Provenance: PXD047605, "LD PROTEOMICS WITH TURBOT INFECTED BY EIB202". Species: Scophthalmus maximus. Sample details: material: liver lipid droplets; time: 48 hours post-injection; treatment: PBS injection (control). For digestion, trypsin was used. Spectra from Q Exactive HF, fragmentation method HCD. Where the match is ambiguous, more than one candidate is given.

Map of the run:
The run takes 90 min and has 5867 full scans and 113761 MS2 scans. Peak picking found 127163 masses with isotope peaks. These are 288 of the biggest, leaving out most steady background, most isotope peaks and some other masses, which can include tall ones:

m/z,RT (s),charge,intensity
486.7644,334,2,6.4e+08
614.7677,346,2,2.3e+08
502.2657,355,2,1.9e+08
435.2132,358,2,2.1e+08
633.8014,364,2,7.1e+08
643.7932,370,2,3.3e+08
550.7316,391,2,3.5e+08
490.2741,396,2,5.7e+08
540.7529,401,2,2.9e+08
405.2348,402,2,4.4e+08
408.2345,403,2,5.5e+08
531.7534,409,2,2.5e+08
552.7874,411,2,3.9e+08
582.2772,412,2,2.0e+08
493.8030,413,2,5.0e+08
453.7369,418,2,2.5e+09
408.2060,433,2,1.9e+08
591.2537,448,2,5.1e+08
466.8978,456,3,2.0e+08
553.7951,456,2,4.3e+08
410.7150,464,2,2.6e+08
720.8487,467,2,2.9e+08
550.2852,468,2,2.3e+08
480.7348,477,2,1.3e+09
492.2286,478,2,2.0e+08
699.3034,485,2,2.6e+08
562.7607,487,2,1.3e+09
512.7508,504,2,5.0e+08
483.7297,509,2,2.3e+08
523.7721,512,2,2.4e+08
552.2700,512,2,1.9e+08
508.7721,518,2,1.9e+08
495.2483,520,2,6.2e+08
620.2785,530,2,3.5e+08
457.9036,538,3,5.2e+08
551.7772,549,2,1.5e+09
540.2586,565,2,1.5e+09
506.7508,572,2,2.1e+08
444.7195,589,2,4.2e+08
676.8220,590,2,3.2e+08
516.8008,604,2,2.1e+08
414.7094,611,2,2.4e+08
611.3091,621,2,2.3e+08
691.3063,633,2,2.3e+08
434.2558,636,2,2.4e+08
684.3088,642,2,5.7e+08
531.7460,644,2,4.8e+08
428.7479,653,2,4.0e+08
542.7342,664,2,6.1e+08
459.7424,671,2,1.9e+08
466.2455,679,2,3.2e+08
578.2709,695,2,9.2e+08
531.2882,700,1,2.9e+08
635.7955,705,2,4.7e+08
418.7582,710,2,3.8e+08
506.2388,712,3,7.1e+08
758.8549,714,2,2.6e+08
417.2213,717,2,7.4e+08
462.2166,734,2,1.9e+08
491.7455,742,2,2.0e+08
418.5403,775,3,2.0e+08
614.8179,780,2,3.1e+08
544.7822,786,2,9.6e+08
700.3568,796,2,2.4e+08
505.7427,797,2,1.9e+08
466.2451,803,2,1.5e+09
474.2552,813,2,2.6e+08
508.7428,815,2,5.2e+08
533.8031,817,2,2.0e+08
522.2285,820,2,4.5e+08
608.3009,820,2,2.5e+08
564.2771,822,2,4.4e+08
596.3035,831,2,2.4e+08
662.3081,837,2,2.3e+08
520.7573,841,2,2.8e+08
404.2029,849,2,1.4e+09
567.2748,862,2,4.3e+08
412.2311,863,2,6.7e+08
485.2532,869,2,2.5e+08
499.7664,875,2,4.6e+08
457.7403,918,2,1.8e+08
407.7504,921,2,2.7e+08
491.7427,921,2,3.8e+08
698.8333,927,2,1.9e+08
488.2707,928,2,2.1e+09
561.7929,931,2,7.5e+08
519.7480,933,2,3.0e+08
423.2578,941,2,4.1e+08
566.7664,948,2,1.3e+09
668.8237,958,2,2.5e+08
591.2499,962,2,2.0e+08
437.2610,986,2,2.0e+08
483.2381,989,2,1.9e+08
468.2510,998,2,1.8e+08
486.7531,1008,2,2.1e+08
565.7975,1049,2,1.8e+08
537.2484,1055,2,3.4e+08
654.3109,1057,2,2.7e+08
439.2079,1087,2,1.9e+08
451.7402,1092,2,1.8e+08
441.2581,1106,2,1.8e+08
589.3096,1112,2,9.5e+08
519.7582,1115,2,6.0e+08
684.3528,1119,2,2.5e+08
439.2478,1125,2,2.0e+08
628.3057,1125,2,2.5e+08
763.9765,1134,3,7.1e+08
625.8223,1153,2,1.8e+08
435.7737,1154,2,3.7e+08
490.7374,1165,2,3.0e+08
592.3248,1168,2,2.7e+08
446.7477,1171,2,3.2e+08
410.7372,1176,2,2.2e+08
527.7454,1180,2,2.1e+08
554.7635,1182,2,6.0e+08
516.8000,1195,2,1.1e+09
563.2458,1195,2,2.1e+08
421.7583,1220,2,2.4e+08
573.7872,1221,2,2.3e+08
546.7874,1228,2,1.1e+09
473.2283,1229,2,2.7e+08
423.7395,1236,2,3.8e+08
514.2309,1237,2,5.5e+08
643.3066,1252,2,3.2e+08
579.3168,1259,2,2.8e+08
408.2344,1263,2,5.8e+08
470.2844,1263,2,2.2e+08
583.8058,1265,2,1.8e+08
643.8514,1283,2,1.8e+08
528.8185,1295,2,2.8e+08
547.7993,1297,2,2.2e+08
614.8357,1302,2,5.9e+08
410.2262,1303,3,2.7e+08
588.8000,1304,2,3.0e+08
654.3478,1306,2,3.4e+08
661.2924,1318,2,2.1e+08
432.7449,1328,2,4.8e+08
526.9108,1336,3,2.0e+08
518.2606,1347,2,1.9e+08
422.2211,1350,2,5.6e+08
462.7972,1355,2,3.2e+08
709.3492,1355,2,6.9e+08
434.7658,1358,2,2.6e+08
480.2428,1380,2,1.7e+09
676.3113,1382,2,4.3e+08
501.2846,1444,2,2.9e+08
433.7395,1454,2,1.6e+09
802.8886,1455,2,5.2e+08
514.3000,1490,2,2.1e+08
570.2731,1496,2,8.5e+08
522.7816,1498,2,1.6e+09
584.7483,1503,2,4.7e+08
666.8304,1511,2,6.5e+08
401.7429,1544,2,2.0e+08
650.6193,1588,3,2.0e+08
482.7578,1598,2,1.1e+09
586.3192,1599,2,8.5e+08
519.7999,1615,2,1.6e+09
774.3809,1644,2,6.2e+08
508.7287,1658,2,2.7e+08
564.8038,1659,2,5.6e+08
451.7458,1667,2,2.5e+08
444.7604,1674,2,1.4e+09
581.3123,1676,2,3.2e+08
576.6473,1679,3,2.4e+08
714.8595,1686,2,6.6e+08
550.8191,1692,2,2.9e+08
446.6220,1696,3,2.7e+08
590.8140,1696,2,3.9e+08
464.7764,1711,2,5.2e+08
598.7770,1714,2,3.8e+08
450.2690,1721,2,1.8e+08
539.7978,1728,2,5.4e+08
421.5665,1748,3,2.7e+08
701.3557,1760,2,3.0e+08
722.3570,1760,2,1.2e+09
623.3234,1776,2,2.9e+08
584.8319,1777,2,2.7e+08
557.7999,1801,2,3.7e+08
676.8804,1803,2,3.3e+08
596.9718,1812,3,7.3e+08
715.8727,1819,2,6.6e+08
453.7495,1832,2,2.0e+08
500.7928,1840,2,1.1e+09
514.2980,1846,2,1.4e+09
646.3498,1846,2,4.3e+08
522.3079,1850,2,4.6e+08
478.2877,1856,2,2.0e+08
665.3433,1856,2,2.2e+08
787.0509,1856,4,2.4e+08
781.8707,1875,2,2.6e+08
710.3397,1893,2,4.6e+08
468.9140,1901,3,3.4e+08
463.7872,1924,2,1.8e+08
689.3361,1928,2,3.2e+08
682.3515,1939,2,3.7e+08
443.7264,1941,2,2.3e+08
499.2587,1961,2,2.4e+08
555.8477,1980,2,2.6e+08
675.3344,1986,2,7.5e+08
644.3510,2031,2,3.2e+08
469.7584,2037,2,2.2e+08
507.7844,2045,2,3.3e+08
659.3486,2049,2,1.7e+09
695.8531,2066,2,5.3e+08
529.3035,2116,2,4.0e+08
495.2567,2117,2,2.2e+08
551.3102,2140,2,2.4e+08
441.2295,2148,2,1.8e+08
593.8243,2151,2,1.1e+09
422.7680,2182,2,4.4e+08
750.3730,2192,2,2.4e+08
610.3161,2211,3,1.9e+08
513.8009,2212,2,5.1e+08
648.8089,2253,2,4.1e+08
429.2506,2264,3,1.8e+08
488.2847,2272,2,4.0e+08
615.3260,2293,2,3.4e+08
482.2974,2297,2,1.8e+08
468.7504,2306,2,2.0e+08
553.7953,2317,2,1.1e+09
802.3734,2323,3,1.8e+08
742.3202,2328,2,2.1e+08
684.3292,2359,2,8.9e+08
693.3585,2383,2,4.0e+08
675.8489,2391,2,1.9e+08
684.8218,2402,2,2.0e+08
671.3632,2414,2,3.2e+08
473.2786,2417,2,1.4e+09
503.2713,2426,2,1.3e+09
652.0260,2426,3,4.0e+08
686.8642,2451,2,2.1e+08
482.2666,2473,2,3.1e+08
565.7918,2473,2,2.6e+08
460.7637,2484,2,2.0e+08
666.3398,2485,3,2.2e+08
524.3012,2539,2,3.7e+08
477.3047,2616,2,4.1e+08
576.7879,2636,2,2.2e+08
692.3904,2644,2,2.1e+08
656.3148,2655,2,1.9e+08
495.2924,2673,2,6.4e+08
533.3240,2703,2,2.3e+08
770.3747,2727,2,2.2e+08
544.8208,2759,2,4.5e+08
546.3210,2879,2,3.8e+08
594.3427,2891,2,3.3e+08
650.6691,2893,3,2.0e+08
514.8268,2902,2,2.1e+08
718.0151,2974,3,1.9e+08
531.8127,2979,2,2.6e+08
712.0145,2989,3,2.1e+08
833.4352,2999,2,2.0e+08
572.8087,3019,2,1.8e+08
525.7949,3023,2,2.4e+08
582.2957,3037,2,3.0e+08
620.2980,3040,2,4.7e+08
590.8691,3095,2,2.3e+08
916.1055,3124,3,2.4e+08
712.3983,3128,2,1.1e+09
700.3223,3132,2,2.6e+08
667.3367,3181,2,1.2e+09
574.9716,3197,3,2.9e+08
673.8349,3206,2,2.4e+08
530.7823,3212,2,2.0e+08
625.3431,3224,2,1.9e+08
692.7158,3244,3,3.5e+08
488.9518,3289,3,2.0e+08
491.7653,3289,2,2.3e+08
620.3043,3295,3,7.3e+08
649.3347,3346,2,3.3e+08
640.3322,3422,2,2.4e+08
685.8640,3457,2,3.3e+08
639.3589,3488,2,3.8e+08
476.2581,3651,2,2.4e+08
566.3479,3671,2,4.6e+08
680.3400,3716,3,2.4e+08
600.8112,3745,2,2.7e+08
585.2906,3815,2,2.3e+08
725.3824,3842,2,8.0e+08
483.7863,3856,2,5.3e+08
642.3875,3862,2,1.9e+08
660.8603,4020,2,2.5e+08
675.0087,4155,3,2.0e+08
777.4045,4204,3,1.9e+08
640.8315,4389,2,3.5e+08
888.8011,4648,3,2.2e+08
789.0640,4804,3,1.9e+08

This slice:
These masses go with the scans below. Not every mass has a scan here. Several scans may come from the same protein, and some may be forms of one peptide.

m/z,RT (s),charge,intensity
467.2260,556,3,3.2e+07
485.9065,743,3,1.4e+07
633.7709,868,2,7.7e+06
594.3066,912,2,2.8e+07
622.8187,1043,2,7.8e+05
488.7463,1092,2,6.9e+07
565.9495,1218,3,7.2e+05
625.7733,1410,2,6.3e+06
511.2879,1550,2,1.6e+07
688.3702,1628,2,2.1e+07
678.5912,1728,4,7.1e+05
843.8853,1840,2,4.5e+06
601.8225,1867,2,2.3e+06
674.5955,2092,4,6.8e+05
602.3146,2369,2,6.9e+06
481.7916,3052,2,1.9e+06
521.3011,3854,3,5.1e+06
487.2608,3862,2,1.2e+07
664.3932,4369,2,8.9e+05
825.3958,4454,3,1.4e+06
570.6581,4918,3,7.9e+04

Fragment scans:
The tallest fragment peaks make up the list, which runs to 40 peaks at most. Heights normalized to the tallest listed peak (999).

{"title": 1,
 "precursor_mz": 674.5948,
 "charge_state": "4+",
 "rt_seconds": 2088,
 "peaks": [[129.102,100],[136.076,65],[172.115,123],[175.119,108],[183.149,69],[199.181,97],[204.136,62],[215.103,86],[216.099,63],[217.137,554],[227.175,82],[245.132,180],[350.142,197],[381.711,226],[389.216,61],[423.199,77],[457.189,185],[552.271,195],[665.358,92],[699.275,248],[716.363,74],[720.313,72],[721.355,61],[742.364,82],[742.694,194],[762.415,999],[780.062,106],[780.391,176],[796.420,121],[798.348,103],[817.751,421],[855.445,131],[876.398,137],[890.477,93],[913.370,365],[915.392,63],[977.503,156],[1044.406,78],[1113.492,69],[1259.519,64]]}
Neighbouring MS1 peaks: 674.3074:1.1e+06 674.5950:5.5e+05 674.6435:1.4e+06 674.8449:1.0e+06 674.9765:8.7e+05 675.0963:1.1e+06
Proposed sequence: MLLIVM(ox)VKPSKPSC(cam)YSEGPTQEGK, 90%
Source protein: CXADR Ig-like cell adhesion molecule (cxadr, A0A8D2ZG55)
Assignments:
129.102 y1-H2O
136.076 imm(Y)
204.136 y2
217.137 a2
245.132 b2
423.199 y8^2+
716.363 y7
720.313 y13^2+
742.364 y20^3+
742.694 y20^3+ 13C
780.062 y21^3+
780.391 y21^3+ 13C
817.751 y22^3+
855.445 y23^3+
876.398 y16^2+

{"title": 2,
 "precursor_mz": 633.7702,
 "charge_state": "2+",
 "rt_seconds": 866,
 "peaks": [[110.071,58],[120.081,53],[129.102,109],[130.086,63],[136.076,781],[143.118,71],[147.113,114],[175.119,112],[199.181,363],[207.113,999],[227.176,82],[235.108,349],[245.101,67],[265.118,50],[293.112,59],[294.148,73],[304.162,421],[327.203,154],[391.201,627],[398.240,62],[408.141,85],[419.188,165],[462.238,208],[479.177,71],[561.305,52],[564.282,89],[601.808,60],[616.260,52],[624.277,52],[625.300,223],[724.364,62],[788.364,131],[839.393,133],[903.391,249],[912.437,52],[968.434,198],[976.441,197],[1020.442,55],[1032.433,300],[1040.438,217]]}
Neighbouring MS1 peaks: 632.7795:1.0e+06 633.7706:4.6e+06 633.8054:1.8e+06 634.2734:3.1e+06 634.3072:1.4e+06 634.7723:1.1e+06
Proposed sequence: AYEDYYAPM(ox)K, 99%
Source protein: CXADR Ig-like cell adhesion molecule (cxadr, A0A8D2ZG55)
Assignments:
129.102 y1-H2O
130.086 y1-NH3
136.076 imm(Y)
147.113 y1
207.113 a2
235.108 b2
265.118 internal YE-CO
293.112 internal YE
294.148 y2
327.203 y3-CH4SO
391.201 y3
398.240 y4-CH4SO
408.141 internal YED
462.238 y4
479.177 b4
561.305 y5-CH4SO
625.300 y5
724.364 y6-CH4SO
788.364 y6
839.393 y7-CH4SO
903.391 y7
968.434 y8-CH4SO
1032.433 y8

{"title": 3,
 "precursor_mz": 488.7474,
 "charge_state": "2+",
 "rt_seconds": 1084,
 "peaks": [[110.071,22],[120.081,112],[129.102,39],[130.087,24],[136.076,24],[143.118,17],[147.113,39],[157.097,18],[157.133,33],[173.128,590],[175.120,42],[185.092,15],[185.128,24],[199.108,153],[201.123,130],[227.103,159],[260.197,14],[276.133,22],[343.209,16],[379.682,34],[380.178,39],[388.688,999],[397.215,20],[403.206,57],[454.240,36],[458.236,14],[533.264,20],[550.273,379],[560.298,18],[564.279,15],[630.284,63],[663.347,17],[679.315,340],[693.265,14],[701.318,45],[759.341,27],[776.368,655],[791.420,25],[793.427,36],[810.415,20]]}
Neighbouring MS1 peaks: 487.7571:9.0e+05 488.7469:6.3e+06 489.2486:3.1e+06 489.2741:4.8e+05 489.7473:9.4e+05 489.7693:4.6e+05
Proposed sequence: SLPEFNNR, 99%
Source protein: Putative methyltransferase-like protein 7A (LOC118309145, A0A2U9BGU2)
Assignments:
120.081 imm(F)
173.128 a2
175.120 y1
199.108 internal PE-CO
201.123 b2
227.103 internal PE
379.682 y6-H2O^2+
380.178 y6-NH3^2+
388.688 y6^2+
403.206 y3
550.273 y4
679.315 y5
759.341 y6-NH3
776.368 y6

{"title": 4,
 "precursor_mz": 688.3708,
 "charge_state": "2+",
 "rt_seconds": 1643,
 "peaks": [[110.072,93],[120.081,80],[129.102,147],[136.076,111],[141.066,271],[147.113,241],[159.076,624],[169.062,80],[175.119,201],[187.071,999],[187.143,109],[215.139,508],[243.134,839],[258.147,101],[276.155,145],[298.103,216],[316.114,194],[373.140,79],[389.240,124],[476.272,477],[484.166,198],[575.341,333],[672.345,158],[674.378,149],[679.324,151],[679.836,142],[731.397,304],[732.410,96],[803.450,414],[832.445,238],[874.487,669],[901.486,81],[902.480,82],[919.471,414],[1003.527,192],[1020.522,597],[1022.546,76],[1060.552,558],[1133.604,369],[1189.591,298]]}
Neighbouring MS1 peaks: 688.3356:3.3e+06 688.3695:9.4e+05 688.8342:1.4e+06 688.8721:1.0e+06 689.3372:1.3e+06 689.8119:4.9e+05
Proposed sequence: LEITSTGPTSIEK, 99%
Source protein: CXADR Ig-like cell adhesion molecule (cxadr, A0A8D2ZG55)
Assignments:
129.102 y1-H2O
141.066 internal TG-H2O
147.113 y1
159.076 internal TG
215.139 a2
243.134 b2
258.147 y2-H2O
276.155 y2
389.240 y3
476.272 y4
674.378 y6
731.397 y7
832.445 y8
919.471 y9
1020.522 y10
1133.604 y11

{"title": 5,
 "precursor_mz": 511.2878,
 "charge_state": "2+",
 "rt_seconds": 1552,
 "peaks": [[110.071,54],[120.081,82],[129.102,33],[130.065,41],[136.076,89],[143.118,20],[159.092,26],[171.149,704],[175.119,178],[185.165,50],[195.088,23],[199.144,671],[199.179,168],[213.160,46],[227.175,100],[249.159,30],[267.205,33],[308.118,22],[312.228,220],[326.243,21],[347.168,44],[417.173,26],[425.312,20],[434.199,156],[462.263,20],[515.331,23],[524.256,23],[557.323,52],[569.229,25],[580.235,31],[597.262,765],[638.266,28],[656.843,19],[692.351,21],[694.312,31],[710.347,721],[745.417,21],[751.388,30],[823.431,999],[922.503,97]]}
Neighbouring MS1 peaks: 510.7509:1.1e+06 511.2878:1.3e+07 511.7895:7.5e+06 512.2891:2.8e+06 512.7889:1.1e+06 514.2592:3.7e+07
Proposed sequence: VVILYSGDR, 99%
Source protein: CXADR Ig-like cell adhesion molecule (cxadr, A0A8D2ZG55)
Assignments:
136.076 imm(Y)
171.149 a2
175.119 y1
185.165 internal VI-CO
199.144 b2
199.179 internal IL-CO
213.160 internal VI
227.175 internal IL
312.228 b3
326.243 internal VIL
347.168 y3
417.173 y4-NH3
425.312 b4
434.199 y4
580.235 y5-NH3
597.262 y5
710.347 y6
823.431 y7
922.503 y8

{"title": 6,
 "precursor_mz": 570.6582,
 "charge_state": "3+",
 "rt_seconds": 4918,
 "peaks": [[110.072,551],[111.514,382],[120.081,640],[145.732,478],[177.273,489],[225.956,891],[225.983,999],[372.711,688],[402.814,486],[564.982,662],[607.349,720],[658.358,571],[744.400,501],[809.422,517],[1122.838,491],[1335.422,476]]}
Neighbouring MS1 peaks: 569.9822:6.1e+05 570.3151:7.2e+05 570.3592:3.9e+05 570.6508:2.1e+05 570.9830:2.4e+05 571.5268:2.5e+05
Proposed sequence: no peptide assigned

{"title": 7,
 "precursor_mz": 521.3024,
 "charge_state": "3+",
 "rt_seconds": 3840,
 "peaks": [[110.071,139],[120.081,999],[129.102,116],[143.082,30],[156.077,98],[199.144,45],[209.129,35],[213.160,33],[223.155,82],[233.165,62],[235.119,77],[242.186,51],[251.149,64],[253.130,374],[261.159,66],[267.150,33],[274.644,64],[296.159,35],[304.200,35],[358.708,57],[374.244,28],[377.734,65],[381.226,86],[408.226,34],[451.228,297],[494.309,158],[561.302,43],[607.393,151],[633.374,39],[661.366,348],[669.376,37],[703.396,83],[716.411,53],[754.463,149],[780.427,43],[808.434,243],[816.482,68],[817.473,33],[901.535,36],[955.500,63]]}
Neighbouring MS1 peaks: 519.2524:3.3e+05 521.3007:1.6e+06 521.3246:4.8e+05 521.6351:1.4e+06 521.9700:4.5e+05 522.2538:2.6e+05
Proposed sequence: HIEAPLFFLIKPH, 99%
Source protein: Putative methyltransferase-like protein 7A (LOC118309145, A0A2U9BGU2)
Assignments:
110.071 imm(H)
120.081 imm(F)
156.077 y1
223.155 a2
233.165 internal LF-CO
235.119 y2-H2O
242.186 internal IK
251.149 b2
253.130 y2
261.159 internal LF
274.644 b5^2+
304.200 y5^2+
374.244 internal FLI
377.734 y6^2+
381.226 y3
408.226 internal LFF
451.228 b4
494.309 y4
607.393 y5
633.374 a6
661.366 b6
754.463 y6
808.434 b7
901.535 y7
955.500 b8

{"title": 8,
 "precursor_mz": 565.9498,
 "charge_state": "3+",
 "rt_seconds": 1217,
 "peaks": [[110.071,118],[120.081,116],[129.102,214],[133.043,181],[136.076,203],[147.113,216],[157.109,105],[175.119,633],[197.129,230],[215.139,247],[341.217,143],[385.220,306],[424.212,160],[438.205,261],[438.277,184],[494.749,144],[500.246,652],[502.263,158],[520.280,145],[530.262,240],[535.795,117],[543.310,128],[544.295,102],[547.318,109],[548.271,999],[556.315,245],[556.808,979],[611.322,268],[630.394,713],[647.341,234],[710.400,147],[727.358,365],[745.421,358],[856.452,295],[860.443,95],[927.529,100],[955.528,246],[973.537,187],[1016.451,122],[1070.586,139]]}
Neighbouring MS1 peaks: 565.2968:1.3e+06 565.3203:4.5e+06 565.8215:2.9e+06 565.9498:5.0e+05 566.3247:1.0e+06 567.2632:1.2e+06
Proposed sequence: EIC(cam)NEIREDVPPPK, 90%
Source protein: CXADR Ig-like cell adhesion molecule (cxadr, A0A8D2ZG55)
Assignments:
129.102 y1-H2O
133.043 imm(C(cam))
147.113 y1
215.139 a2
341.217 y3
647.341 y11^2+
727.358 y12^2+
Another precursor seems to contribute: RLDDLATAVR (2+, m/z 565.32): y1 175.119, b3 385.220, b4 500.246, y6 630.394, y7 745.421, b8 856.452, y8 860.443

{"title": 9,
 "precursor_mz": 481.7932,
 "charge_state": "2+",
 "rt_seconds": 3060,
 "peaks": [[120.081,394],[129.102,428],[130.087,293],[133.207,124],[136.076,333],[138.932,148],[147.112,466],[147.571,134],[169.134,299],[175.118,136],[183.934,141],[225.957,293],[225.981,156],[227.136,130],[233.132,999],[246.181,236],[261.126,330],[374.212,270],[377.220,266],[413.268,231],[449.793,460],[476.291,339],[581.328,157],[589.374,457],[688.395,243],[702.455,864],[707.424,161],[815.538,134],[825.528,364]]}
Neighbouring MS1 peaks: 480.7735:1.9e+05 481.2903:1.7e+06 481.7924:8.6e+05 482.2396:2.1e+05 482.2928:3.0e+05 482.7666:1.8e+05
Proposed sequence: M(ox)LLIVMVK, 99%
Source protein: CXADR Ig-like cell adhesion molecule (cxadr, A0A8D2ZG55)
Assignments:
129.102 y1-H2O
130.087 y1-NH3
147.112 y1
233.132 a2
246.181 y2
261.126 b2
374.212 b3
377.220 y3
449.793 precursor-CH4SO^2+
476.291 y4
589.374 y5
702.455 y6
815.538 y7

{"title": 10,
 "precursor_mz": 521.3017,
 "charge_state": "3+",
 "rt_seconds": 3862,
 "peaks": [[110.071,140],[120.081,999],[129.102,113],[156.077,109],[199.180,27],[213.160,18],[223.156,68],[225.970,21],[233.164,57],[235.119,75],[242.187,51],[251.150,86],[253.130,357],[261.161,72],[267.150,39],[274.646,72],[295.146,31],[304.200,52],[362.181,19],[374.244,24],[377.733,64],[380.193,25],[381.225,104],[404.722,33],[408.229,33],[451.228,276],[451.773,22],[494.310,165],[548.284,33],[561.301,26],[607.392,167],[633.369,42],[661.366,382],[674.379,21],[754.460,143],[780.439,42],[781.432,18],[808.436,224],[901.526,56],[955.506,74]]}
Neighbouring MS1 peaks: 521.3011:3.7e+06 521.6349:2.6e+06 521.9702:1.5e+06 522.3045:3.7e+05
Same precursor as scan 7 and at about the same time. Recurring here: scan 7's y2, y3, y4, y5, y5^2+, y6, y6^2+ and y7.
Proposed sequence: HIEAPLFFLIKPH, 99%
Source protein: Putative methyltransferase-like protein 7A (LOC118309145, A0A2U9BGU2)
Assignments:
110.071 imm(H)
120.081 imm(F)
156.077 y1
223.156 a2
233.164 internal LF-CO
235.119 y2-H2O
242.187 internal IK
251.150 b2
253.130 y2
261.161 internal LF
267.150 internal FF-CO
274.646 b5^2+
295.146 internal FF
304.200 y5^2+
362.181 b3-H2O
374.244 internal FLI
377.733 y6^2+
380.193 b3
381.225 y3
404.722 b7^2+
408.229 internal LFF
451.228 b4
494.310 y4
548.284 b5
607.392 y5
633.369 a6
661.366 b6
754.460 y6
780.439 a7
808.436 b7
901.526 y7
955.506 b8

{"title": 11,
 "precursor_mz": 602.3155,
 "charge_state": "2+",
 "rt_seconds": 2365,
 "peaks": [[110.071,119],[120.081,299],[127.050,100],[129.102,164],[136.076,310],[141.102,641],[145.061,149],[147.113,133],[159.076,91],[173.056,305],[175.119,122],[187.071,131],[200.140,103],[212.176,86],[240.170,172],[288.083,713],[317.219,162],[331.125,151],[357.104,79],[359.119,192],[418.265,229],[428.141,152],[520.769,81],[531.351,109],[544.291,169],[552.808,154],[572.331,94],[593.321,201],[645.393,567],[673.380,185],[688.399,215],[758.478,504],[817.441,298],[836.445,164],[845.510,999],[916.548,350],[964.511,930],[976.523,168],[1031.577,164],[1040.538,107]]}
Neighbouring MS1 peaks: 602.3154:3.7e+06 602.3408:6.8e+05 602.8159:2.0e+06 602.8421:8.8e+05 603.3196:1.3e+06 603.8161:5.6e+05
Proposed sequence: N(deam)GDASINLTGLK, 98%
Source protein: CXADR Ig-like cell adhesion molecule (cxadr, A0A8D2ZG55)
Assignments:
129.102 y1-H2O
145.061 a2
147.113 y1
159.076 internal AS
173.056 b2
187.071 internal DA
288.083 b3
317.219 y3
331.125 a4
359.119 b4
418.265 y4
428.141 b5-H2O
531.351 y5
645.393 y6
758.478 y7
845.510 y8
916.548 y9
1031.577 y10

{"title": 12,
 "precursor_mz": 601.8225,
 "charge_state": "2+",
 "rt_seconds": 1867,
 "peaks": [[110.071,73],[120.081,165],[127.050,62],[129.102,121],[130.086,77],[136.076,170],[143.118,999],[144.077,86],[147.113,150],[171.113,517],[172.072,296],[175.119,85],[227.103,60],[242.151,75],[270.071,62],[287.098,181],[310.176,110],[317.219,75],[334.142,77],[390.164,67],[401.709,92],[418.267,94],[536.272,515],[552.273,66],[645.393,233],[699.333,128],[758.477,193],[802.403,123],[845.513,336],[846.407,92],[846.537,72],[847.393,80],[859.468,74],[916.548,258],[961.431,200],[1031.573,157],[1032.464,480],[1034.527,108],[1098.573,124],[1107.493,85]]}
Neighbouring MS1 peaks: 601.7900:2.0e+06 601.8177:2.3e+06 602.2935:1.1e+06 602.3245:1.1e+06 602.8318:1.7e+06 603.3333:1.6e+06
Against scan 11, the neutral mass is about 0.99 Da lighter. The peaks in common include scan 11's y1, y3, y4, y6, y7, y8, y9 and y10. Shifted by that mass: scan 11's b2 to 172.072, b3 to 287.098.
Proposed sequence: NGDASINLTGLK, 99%
Source protein: CXADR Ig-like cell adhesion molecule (cxadr, A0A8D2ZG55)
Assignments:
129.102 y1-H2O
130.086 y1-NH3
144.077 a2
147.113 y1
172.072 b2
270.071 b3-NH3
287.098 b3
317.219 y3
418.267 y4
645.393 y6
758.477 y7
845.513 y8
916.548 y9
1031.573 y10
Another precursor seems to contribute: AVADFYPEYK (2+, m/z 601.79): b2 171.113, b3 242.151, y2 310.176, y4 536.272, y5 699.333, y6 846.407, y7 961.431, y8 1032.464

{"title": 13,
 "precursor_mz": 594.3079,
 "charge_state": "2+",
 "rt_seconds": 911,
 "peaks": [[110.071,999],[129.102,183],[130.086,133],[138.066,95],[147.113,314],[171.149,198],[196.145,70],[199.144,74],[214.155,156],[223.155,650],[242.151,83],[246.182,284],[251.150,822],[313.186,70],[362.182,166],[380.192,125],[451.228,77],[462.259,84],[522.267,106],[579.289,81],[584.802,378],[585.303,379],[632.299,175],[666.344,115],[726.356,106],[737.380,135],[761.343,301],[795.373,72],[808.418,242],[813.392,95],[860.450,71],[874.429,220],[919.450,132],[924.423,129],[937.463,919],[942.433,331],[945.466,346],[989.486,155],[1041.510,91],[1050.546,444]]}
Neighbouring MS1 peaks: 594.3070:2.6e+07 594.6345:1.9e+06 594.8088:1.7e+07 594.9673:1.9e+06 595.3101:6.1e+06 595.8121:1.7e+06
Proposed sequence: HLEAAGFSEVK, 99%
Source protein: Putative methyltransferase-like protein 7A (LOC118309145, A0A2U9BGU2)
Assignments:
110.071 imm(H)
129.102 y1-H2O
130.086 y1-NH3
147.113 y1
223.155 a2
246.182 y2
251.150 b2
362.182 b3-H2O
380.192 b3
451.228 b4
462.259 y4
522.267 b5
579.289 b6
585.303 precursor-H2O^2+
666.344 y6
726.356 b7
737.380 y7
795.373 b8-H2O
808.418 y8
813.392 b8
919.450 y9-H2O
924.423 b9-H2O
937.463 y9
942.433 b9
1041.510 b10
1050.546 y10

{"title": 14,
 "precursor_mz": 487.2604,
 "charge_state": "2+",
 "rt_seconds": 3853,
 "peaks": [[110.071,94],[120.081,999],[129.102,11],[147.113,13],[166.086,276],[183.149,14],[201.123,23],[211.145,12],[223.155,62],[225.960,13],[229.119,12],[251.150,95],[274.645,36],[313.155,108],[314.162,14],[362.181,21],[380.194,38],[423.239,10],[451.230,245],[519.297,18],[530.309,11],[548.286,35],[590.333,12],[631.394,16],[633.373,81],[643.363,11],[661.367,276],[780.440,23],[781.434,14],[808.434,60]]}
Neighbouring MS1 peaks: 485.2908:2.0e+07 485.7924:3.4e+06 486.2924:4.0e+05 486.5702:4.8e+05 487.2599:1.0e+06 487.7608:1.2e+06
Relative to scan 10, the neutral mass is about 588.38 Da lighter. Recurring here: scan 10's b2, b3, b4, b5, b5^2+, b6 and b7. Moved by the same mass: that scan's y6 to 166.086 (y1 here), y7 to 313.155 (y2 here).
Proposed sequence: HIEAPLFF, 99%
Source protein: Putative methyltransferase-like protein 7A (LOC118309145, A0A2U9BGU2)
Assignments:
110.071 imm(H)
120.081 imm(F)
166.086 y1
183.149 internal PL-CO
211.145 internal PL
223.155 a2
251.150 b2
274.645 b5^2+
313.155 y2
362.181 b3-H2O
380.194 b3
451.230 b4
548.286 b5
633.373 a6
643.363 b6-H2O
661.367 b6
780.440 a7
808.434 b7

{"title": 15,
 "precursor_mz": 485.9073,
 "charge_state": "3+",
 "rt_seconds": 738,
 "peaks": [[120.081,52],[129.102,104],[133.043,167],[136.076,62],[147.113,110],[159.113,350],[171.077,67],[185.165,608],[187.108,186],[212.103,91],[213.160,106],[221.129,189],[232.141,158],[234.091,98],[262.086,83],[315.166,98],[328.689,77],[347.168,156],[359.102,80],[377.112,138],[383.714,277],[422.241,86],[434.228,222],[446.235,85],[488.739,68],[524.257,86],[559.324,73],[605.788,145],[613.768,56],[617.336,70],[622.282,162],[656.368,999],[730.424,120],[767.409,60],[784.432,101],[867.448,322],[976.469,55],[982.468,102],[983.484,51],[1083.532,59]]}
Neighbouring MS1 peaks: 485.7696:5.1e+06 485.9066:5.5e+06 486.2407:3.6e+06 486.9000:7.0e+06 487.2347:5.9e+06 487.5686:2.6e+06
Proposed sequence: VIC(cam)TDPNPHFQK, 99%
Source protein: Putative methyltransferase-like protein 7A (LOC118309145, A0A2U9BGU2)
Assignments:
120.081 imm(F)
129.102 y1-H2O
133.043 imm(C(cam))
147.113 y1
185.165 a2
213.160 b2
359.102 internal C(cam)TD-H2O
377.112 internal C(cam)TD
422.241 y3
434.228 y7^2+
613.768 y10-NH3^2+
622.282 y10^2+
867.448 y7
982.468 y8
1083.532 y9

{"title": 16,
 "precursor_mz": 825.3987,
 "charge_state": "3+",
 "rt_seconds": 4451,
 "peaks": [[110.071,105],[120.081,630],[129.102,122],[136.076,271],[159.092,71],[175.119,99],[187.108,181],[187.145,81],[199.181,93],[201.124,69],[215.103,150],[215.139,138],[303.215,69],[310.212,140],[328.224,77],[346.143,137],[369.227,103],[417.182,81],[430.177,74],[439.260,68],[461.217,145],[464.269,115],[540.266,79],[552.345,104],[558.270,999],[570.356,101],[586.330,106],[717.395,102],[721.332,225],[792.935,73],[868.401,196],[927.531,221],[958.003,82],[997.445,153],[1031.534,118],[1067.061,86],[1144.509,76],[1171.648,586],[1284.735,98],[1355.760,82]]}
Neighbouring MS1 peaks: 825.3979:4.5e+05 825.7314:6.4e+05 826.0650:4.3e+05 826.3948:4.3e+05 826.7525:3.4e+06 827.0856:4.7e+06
Proposed sequence: LTILEIGC(cam)GTGTNFEFYPPGC(cam)K, 90%
Source protein: Putative methyltransferase-like protein 7A (LOC118309145, A0A2U9BGU2)
Assignments:
120.081 imm(F)
129.102 y1-H2O
136.076 imm(Y)
187.145 a2
215.139 b2
310.212 b3-H2O
328.224 b3
461.217 y4
552.345 b5-H2O
558.270 y5
570.356 b5
721.332 y6
868.401 y7
997.445 y8
1144.509 y9

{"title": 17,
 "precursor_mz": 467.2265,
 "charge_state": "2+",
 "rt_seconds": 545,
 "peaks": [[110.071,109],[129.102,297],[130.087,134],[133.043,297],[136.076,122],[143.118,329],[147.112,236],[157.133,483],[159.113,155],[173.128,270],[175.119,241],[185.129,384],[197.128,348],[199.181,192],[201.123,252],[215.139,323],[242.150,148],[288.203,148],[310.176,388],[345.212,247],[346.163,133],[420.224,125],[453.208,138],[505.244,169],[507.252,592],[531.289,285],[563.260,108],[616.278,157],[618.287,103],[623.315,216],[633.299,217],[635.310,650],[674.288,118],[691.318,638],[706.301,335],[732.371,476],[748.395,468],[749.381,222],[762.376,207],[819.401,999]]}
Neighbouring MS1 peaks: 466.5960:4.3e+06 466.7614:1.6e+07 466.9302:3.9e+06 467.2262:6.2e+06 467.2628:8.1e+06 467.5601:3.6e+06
Proposed sequence: EIC(cam)NEIR, 70%
Source protein: CXADR Ig-like cell adhesion molecule (cxadr, A0A8D2ZG55), if the peptide is right
Assignments:
133.043 imm(C(cam))
175.119 y1
215.139 a2
288.203 y2
346.163 y5^2+
531.289 y4
674.288 y5-NH3
691.318 y5

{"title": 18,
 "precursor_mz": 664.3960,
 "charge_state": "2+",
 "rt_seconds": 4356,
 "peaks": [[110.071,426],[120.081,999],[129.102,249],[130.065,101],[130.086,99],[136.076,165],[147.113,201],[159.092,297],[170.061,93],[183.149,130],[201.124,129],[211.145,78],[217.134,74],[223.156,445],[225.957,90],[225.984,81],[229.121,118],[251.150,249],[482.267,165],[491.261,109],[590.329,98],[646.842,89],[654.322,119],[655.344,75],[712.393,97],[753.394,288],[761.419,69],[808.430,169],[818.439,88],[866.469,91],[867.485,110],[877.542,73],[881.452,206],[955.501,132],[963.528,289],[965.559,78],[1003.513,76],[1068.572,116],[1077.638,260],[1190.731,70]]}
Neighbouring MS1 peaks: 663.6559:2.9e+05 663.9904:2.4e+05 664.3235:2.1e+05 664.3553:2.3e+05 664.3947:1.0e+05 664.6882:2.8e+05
Relative to scan 10, this peptide measures about 234.11 Da lighter. The peaks in common include that scan's b2, b7 and b8.
Proposed sequence: HIEAPLFFLIK, 99%
Source protein: Putative methyltransferase-like protein 7A (LOC118309145, A0A2U9BGU2)
Assignments:
110.071 imm(H)
120.081 imm(F)
129.102 y1-H2O
130.086 y1-NH3
147.113 y1
183.149 internal PL-CO
211.145 internal PL
223.156 a2
251.150 b2
808.430 b7
877.542 y7
955.501 b8
1068.572 b9
1077.638 y9
1190.731 y10

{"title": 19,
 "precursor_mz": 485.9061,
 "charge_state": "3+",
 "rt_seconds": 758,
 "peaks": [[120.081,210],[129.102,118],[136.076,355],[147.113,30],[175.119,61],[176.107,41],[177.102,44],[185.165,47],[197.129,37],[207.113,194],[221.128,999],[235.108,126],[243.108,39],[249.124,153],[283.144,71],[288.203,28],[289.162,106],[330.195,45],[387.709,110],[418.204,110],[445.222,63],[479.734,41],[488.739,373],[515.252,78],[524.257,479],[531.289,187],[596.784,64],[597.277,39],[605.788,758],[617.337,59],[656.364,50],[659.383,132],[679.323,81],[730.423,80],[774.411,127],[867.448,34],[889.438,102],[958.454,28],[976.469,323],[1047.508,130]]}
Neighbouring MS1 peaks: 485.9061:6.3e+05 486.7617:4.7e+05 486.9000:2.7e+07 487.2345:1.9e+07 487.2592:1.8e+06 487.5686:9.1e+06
Proposed sequence: VIC(cam)TDPNPHFQK, 90%
Source protein: Putative methyltransferase-like protein 7A (LOC118309145, A0A2U9BGU2)
Assignments:
120.081 imm(F)
129.102 y1-H2O
147.113 y1
185.165 a2
656.364 y5
867.448 y7

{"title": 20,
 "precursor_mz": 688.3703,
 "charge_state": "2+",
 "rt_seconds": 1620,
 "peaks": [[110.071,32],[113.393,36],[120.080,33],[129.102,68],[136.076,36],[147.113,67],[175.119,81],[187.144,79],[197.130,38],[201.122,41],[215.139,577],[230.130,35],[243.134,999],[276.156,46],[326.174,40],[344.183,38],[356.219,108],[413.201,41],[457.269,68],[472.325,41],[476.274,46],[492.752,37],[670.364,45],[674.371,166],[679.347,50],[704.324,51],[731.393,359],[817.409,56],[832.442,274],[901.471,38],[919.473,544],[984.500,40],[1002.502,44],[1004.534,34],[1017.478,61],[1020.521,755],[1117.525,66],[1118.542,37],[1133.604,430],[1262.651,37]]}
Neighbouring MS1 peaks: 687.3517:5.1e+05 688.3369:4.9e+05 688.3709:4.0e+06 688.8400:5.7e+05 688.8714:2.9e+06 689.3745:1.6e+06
Same precursor as scan 4 and at about the same time. Recurring here: scan 4's y2, y4, y6, y7, y8, y9, y10 and y11.
Proposed sequence: LEITSTGPTSIEK, 99%
Source protein: CXADR Ig-like cell adhesion molecule (cxadr, A0A8D2ZG55)
Assignments:
129.102 y1-H2O
147.113 y1
201.122 internal SI
215.139 a2
243.134 b2
276.156 y2
344.183 internal EIT
356.219 b3
457.269 b4
476.274 y4
674.371 y6
731.393 y7
832.442 y8
901.471 y9-H2O
919.473 y9
1002.502 y10-H2O
1020.521 y10
1133.604 y11
1262.651 y12

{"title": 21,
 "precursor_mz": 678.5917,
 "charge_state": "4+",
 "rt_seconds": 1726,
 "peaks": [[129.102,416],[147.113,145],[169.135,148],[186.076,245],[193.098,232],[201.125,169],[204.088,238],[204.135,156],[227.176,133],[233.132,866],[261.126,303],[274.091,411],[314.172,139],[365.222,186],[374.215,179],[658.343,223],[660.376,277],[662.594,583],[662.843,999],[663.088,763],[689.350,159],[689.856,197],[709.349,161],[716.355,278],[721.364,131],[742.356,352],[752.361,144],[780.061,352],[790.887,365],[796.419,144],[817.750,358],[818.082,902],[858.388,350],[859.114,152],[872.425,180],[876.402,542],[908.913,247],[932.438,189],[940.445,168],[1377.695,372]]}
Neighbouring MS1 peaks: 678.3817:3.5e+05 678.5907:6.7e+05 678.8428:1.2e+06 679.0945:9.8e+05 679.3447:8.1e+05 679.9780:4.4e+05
Compared with scan 1, this peptide measures about 15.99 Da heavier. Recurring here: scan 1's y2, y7, y16^2+, y20^3+, y21^3+ and y22^3+. Moved by the same mass: scan 1's b2 to 261.126.
Proposed sequence: M(ox)LLIVM(ox)VKPSKPSC(cam)YSEGPTQEGK, 90%
Source protein: CXADR Ig-like cell adhesion molecule (cxadr, A0A8D2ZG55)
Assignments:
129.102 y1-H2O
147.113 y1
204.135 y2
233.132 a2
261.126 b2
374.215 b3
662.594 precursor-CH4SO^4+
662.843 precursor-CH4SO^4+ 13C
663.088 precursor-CH4SO^4+ 13C2
716.355 y7
742.356 y20^3+
780.061 y21^3+
817.750 y22^3+
818.082 y22^3+ 13C
876.402 y16^2+
932.438 y9
940.445 y17^2+

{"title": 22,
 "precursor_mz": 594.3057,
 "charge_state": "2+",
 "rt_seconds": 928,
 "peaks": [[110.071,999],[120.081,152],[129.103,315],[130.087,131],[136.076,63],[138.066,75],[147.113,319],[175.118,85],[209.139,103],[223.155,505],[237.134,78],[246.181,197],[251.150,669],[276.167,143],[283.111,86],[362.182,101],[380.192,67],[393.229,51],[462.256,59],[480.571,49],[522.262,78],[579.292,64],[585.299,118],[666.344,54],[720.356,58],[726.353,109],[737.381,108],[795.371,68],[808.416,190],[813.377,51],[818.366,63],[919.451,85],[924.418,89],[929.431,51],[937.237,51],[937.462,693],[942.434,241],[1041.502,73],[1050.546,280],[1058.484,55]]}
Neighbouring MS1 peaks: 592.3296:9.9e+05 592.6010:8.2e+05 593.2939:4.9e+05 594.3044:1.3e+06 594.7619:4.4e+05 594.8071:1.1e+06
Same precursor as scan 13 and at about the same time. Recurring here: that scan's y1, y2, y4, y6, y7, y8, y9 and y10.
Proposed sequence: HLEAAGFSEVK, 99%
Source protein: Putative methyltransferase-like protein 7A (LOC118309145, A0A2U9BGU2)
Assignments:
110.071 imm(H)
120.081 imm(F)
129.103 y1-H2O
130.087 y1-NH3
147.113 y1
223.155 a2
246.181 y2
251.150 b2
362.182 b3-H2O
380.192 b3
462.256 y4
522.262 b5
579.292 b6
585.299 precursor-H2O^2+
666.344 y6
720.356 y7-NH3
726.353 b7
737.381 y7
795.371 b8-H2O
808.416 y8
813.377 b8
919.451 y9-H2O
924.418 b9-H2O
937.462 y9
942.434 b9
1041.502 b10
1050.546 y10

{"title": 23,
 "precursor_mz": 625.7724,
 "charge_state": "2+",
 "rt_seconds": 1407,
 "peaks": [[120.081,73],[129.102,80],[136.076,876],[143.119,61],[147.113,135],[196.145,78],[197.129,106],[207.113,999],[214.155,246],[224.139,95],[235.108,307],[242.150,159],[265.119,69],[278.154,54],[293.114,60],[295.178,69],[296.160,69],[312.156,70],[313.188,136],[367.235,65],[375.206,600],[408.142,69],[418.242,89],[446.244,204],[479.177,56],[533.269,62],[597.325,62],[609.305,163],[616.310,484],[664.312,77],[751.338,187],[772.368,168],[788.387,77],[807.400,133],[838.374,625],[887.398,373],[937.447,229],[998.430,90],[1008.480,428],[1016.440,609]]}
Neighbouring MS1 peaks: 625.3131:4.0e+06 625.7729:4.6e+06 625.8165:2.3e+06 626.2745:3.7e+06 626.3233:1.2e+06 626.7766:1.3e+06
Compared with scan 2, the neutral mass is about 16.00 Da lighter. Shared peaks include that scan's b2, b4 and y1. Shifted by that mass: scan 2's y2 to 278.154, y3 to 375.206, y4 to 446.244, y5 to 609.305, y6 to 772.368.
Proposed sequence: AYEDYYAPMK, 99%
Source protein: CXADR Ig-like cell adhesion molecule (cxadr, A0A8D2ZG55)
Assignments:
129.102 y1-H2O
136.076 imm(Y)
147.113 y1
207.113 a2
235.108 b2
265.119 internal YE-CO
278.154 y2
293.114 internal YE
375.206 y3
408.142 internal YED
446.244 y4
479.177 b4
609.305 y5
772.368 y6
887.398 y7
998.430 y8-H2O
1016.440 y8

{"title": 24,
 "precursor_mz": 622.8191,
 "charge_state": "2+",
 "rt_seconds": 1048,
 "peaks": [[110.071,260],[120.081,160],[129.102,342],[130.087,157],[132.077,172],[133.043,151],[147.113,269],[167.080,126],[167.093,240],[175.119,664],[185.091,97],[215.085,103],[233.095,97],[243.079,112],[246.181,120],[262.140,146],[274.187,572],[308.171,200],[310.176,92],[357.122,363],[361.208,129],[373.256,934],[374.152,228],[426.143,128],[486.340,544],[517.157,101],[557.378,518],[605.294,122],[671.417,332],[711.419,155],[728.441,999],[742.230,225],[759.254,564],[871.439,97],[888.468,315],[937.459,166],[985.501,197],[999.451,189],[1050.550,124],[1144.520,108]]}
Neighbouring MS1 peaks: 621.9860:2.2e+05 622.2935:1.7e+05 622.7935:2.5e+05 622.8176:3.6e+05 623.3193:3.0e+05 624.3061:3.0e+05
Proposed sequence: H(cam)LEAAGFSEVK, 25%; (cam)-HLEAAGFSEVK, 15%
Positional isomers that this scan does not fully resolve.
Source protein: Putative methyltransferase-like protein 7A (LOC118309145, A0A2U9BGU2), if the peptide is right
Assignments for the first candidate:
110.071 imm(H)
120.081 imm(F)
129.102 y1-H2O
130.087 y1-NH3
147.113 y1
167.093 a1
246.181 y2
308.171 b2
937.459 y9
999.451 b9
1050.550 y10

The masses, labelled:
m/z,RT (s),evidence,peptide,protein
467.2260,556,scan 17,EIC(cam)NEIR (uncertain),"cxadr, if the peptide is right"
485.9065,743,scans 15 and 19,VIC(cam)TDPNPHFQK,Putative methyltransferase-like protein 7A (A0A2U9BGU2)
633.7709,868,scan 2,AYEDYYAPM(ox)K,cxadr
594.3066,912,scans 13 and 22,HLEAAGFSEVK,Putative methyltransferase-like protein 7A (A0A2U9BGU2)
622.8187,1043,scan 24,H(cam)LEAAGFSEVK (only a guess),"Putative methyltransferase-like protein 7A (A0A2U9BGU2), if the peptide is right"
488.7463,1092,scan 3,SLPEFNNR,Putative methyltransferase-like protein 7A (A0A2U9BGU2)
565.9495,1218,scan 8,EIC(cam)NEIREDVPPPK,cxadr
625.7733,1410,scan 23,AYEDYYAPMK,cxadr
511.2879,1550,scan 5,VVILYSGDR,cxadr
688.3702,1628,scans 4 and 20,LEITSTGPTSIEK,cxadr
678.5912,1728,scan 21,M(ox)LLIVM(ox)VKPSKPSC(cam)YSEGPTQEGK,cxadr
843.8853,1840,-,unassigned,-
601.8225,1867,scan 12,NGDASINLTGLK,cxadr
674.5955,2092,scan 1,MLLIVM(ox)VKPSKPSC(cam)YSEGPTQEGK,cxadr
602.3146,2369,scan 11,N(deam)GDASINLTGLK,cxadr
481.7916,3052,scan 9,M(ox)LLIVMVK,cxadr
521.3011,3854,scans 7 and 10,HIEAPLFFLIKPH,Putative methyltransferase-like protein 7A (A0A2U9BGU2)
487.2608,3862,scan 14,HIEAPLFF,Putative methyltransferase-like protein 7A (A0A2U9BGU2)
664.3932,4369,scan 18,HIEAPLFFLIK,Putative methyltransferase-like protein 7A (A0A2U9BGU2)
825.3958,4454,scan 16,LTILEIGC(cam)GTGTNFEFYPPGC(cam)K,Putative methyltransferase-like protein 7A (A0A2U9BGU2)
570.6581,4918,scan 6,unassigned,-

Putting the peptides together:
- Scans 1, 2, 4, 5, 8, 9, 11, 12, 20, 21 and 23: 7 peptides of CXADR Ig-like cell adhesion molecule (cxadr, A0A8D2ZG55). These scans cover residues 103-115, 154-172, 184-195, 217-240 and 356-369 of its 455 residues. Scan 17 may belong here too.
- Scans 3, 7, 10, 13, 14, 15, 16, 18, 19 and 22: 7 peptides of Putative methyltransferase-like protein 7A (LOC118309145, A0A2U9BGU2). These scans cover residues 60-67, 71-104, 210-220 and 223-235 of its 242 residues. Scan 24 may belong here too.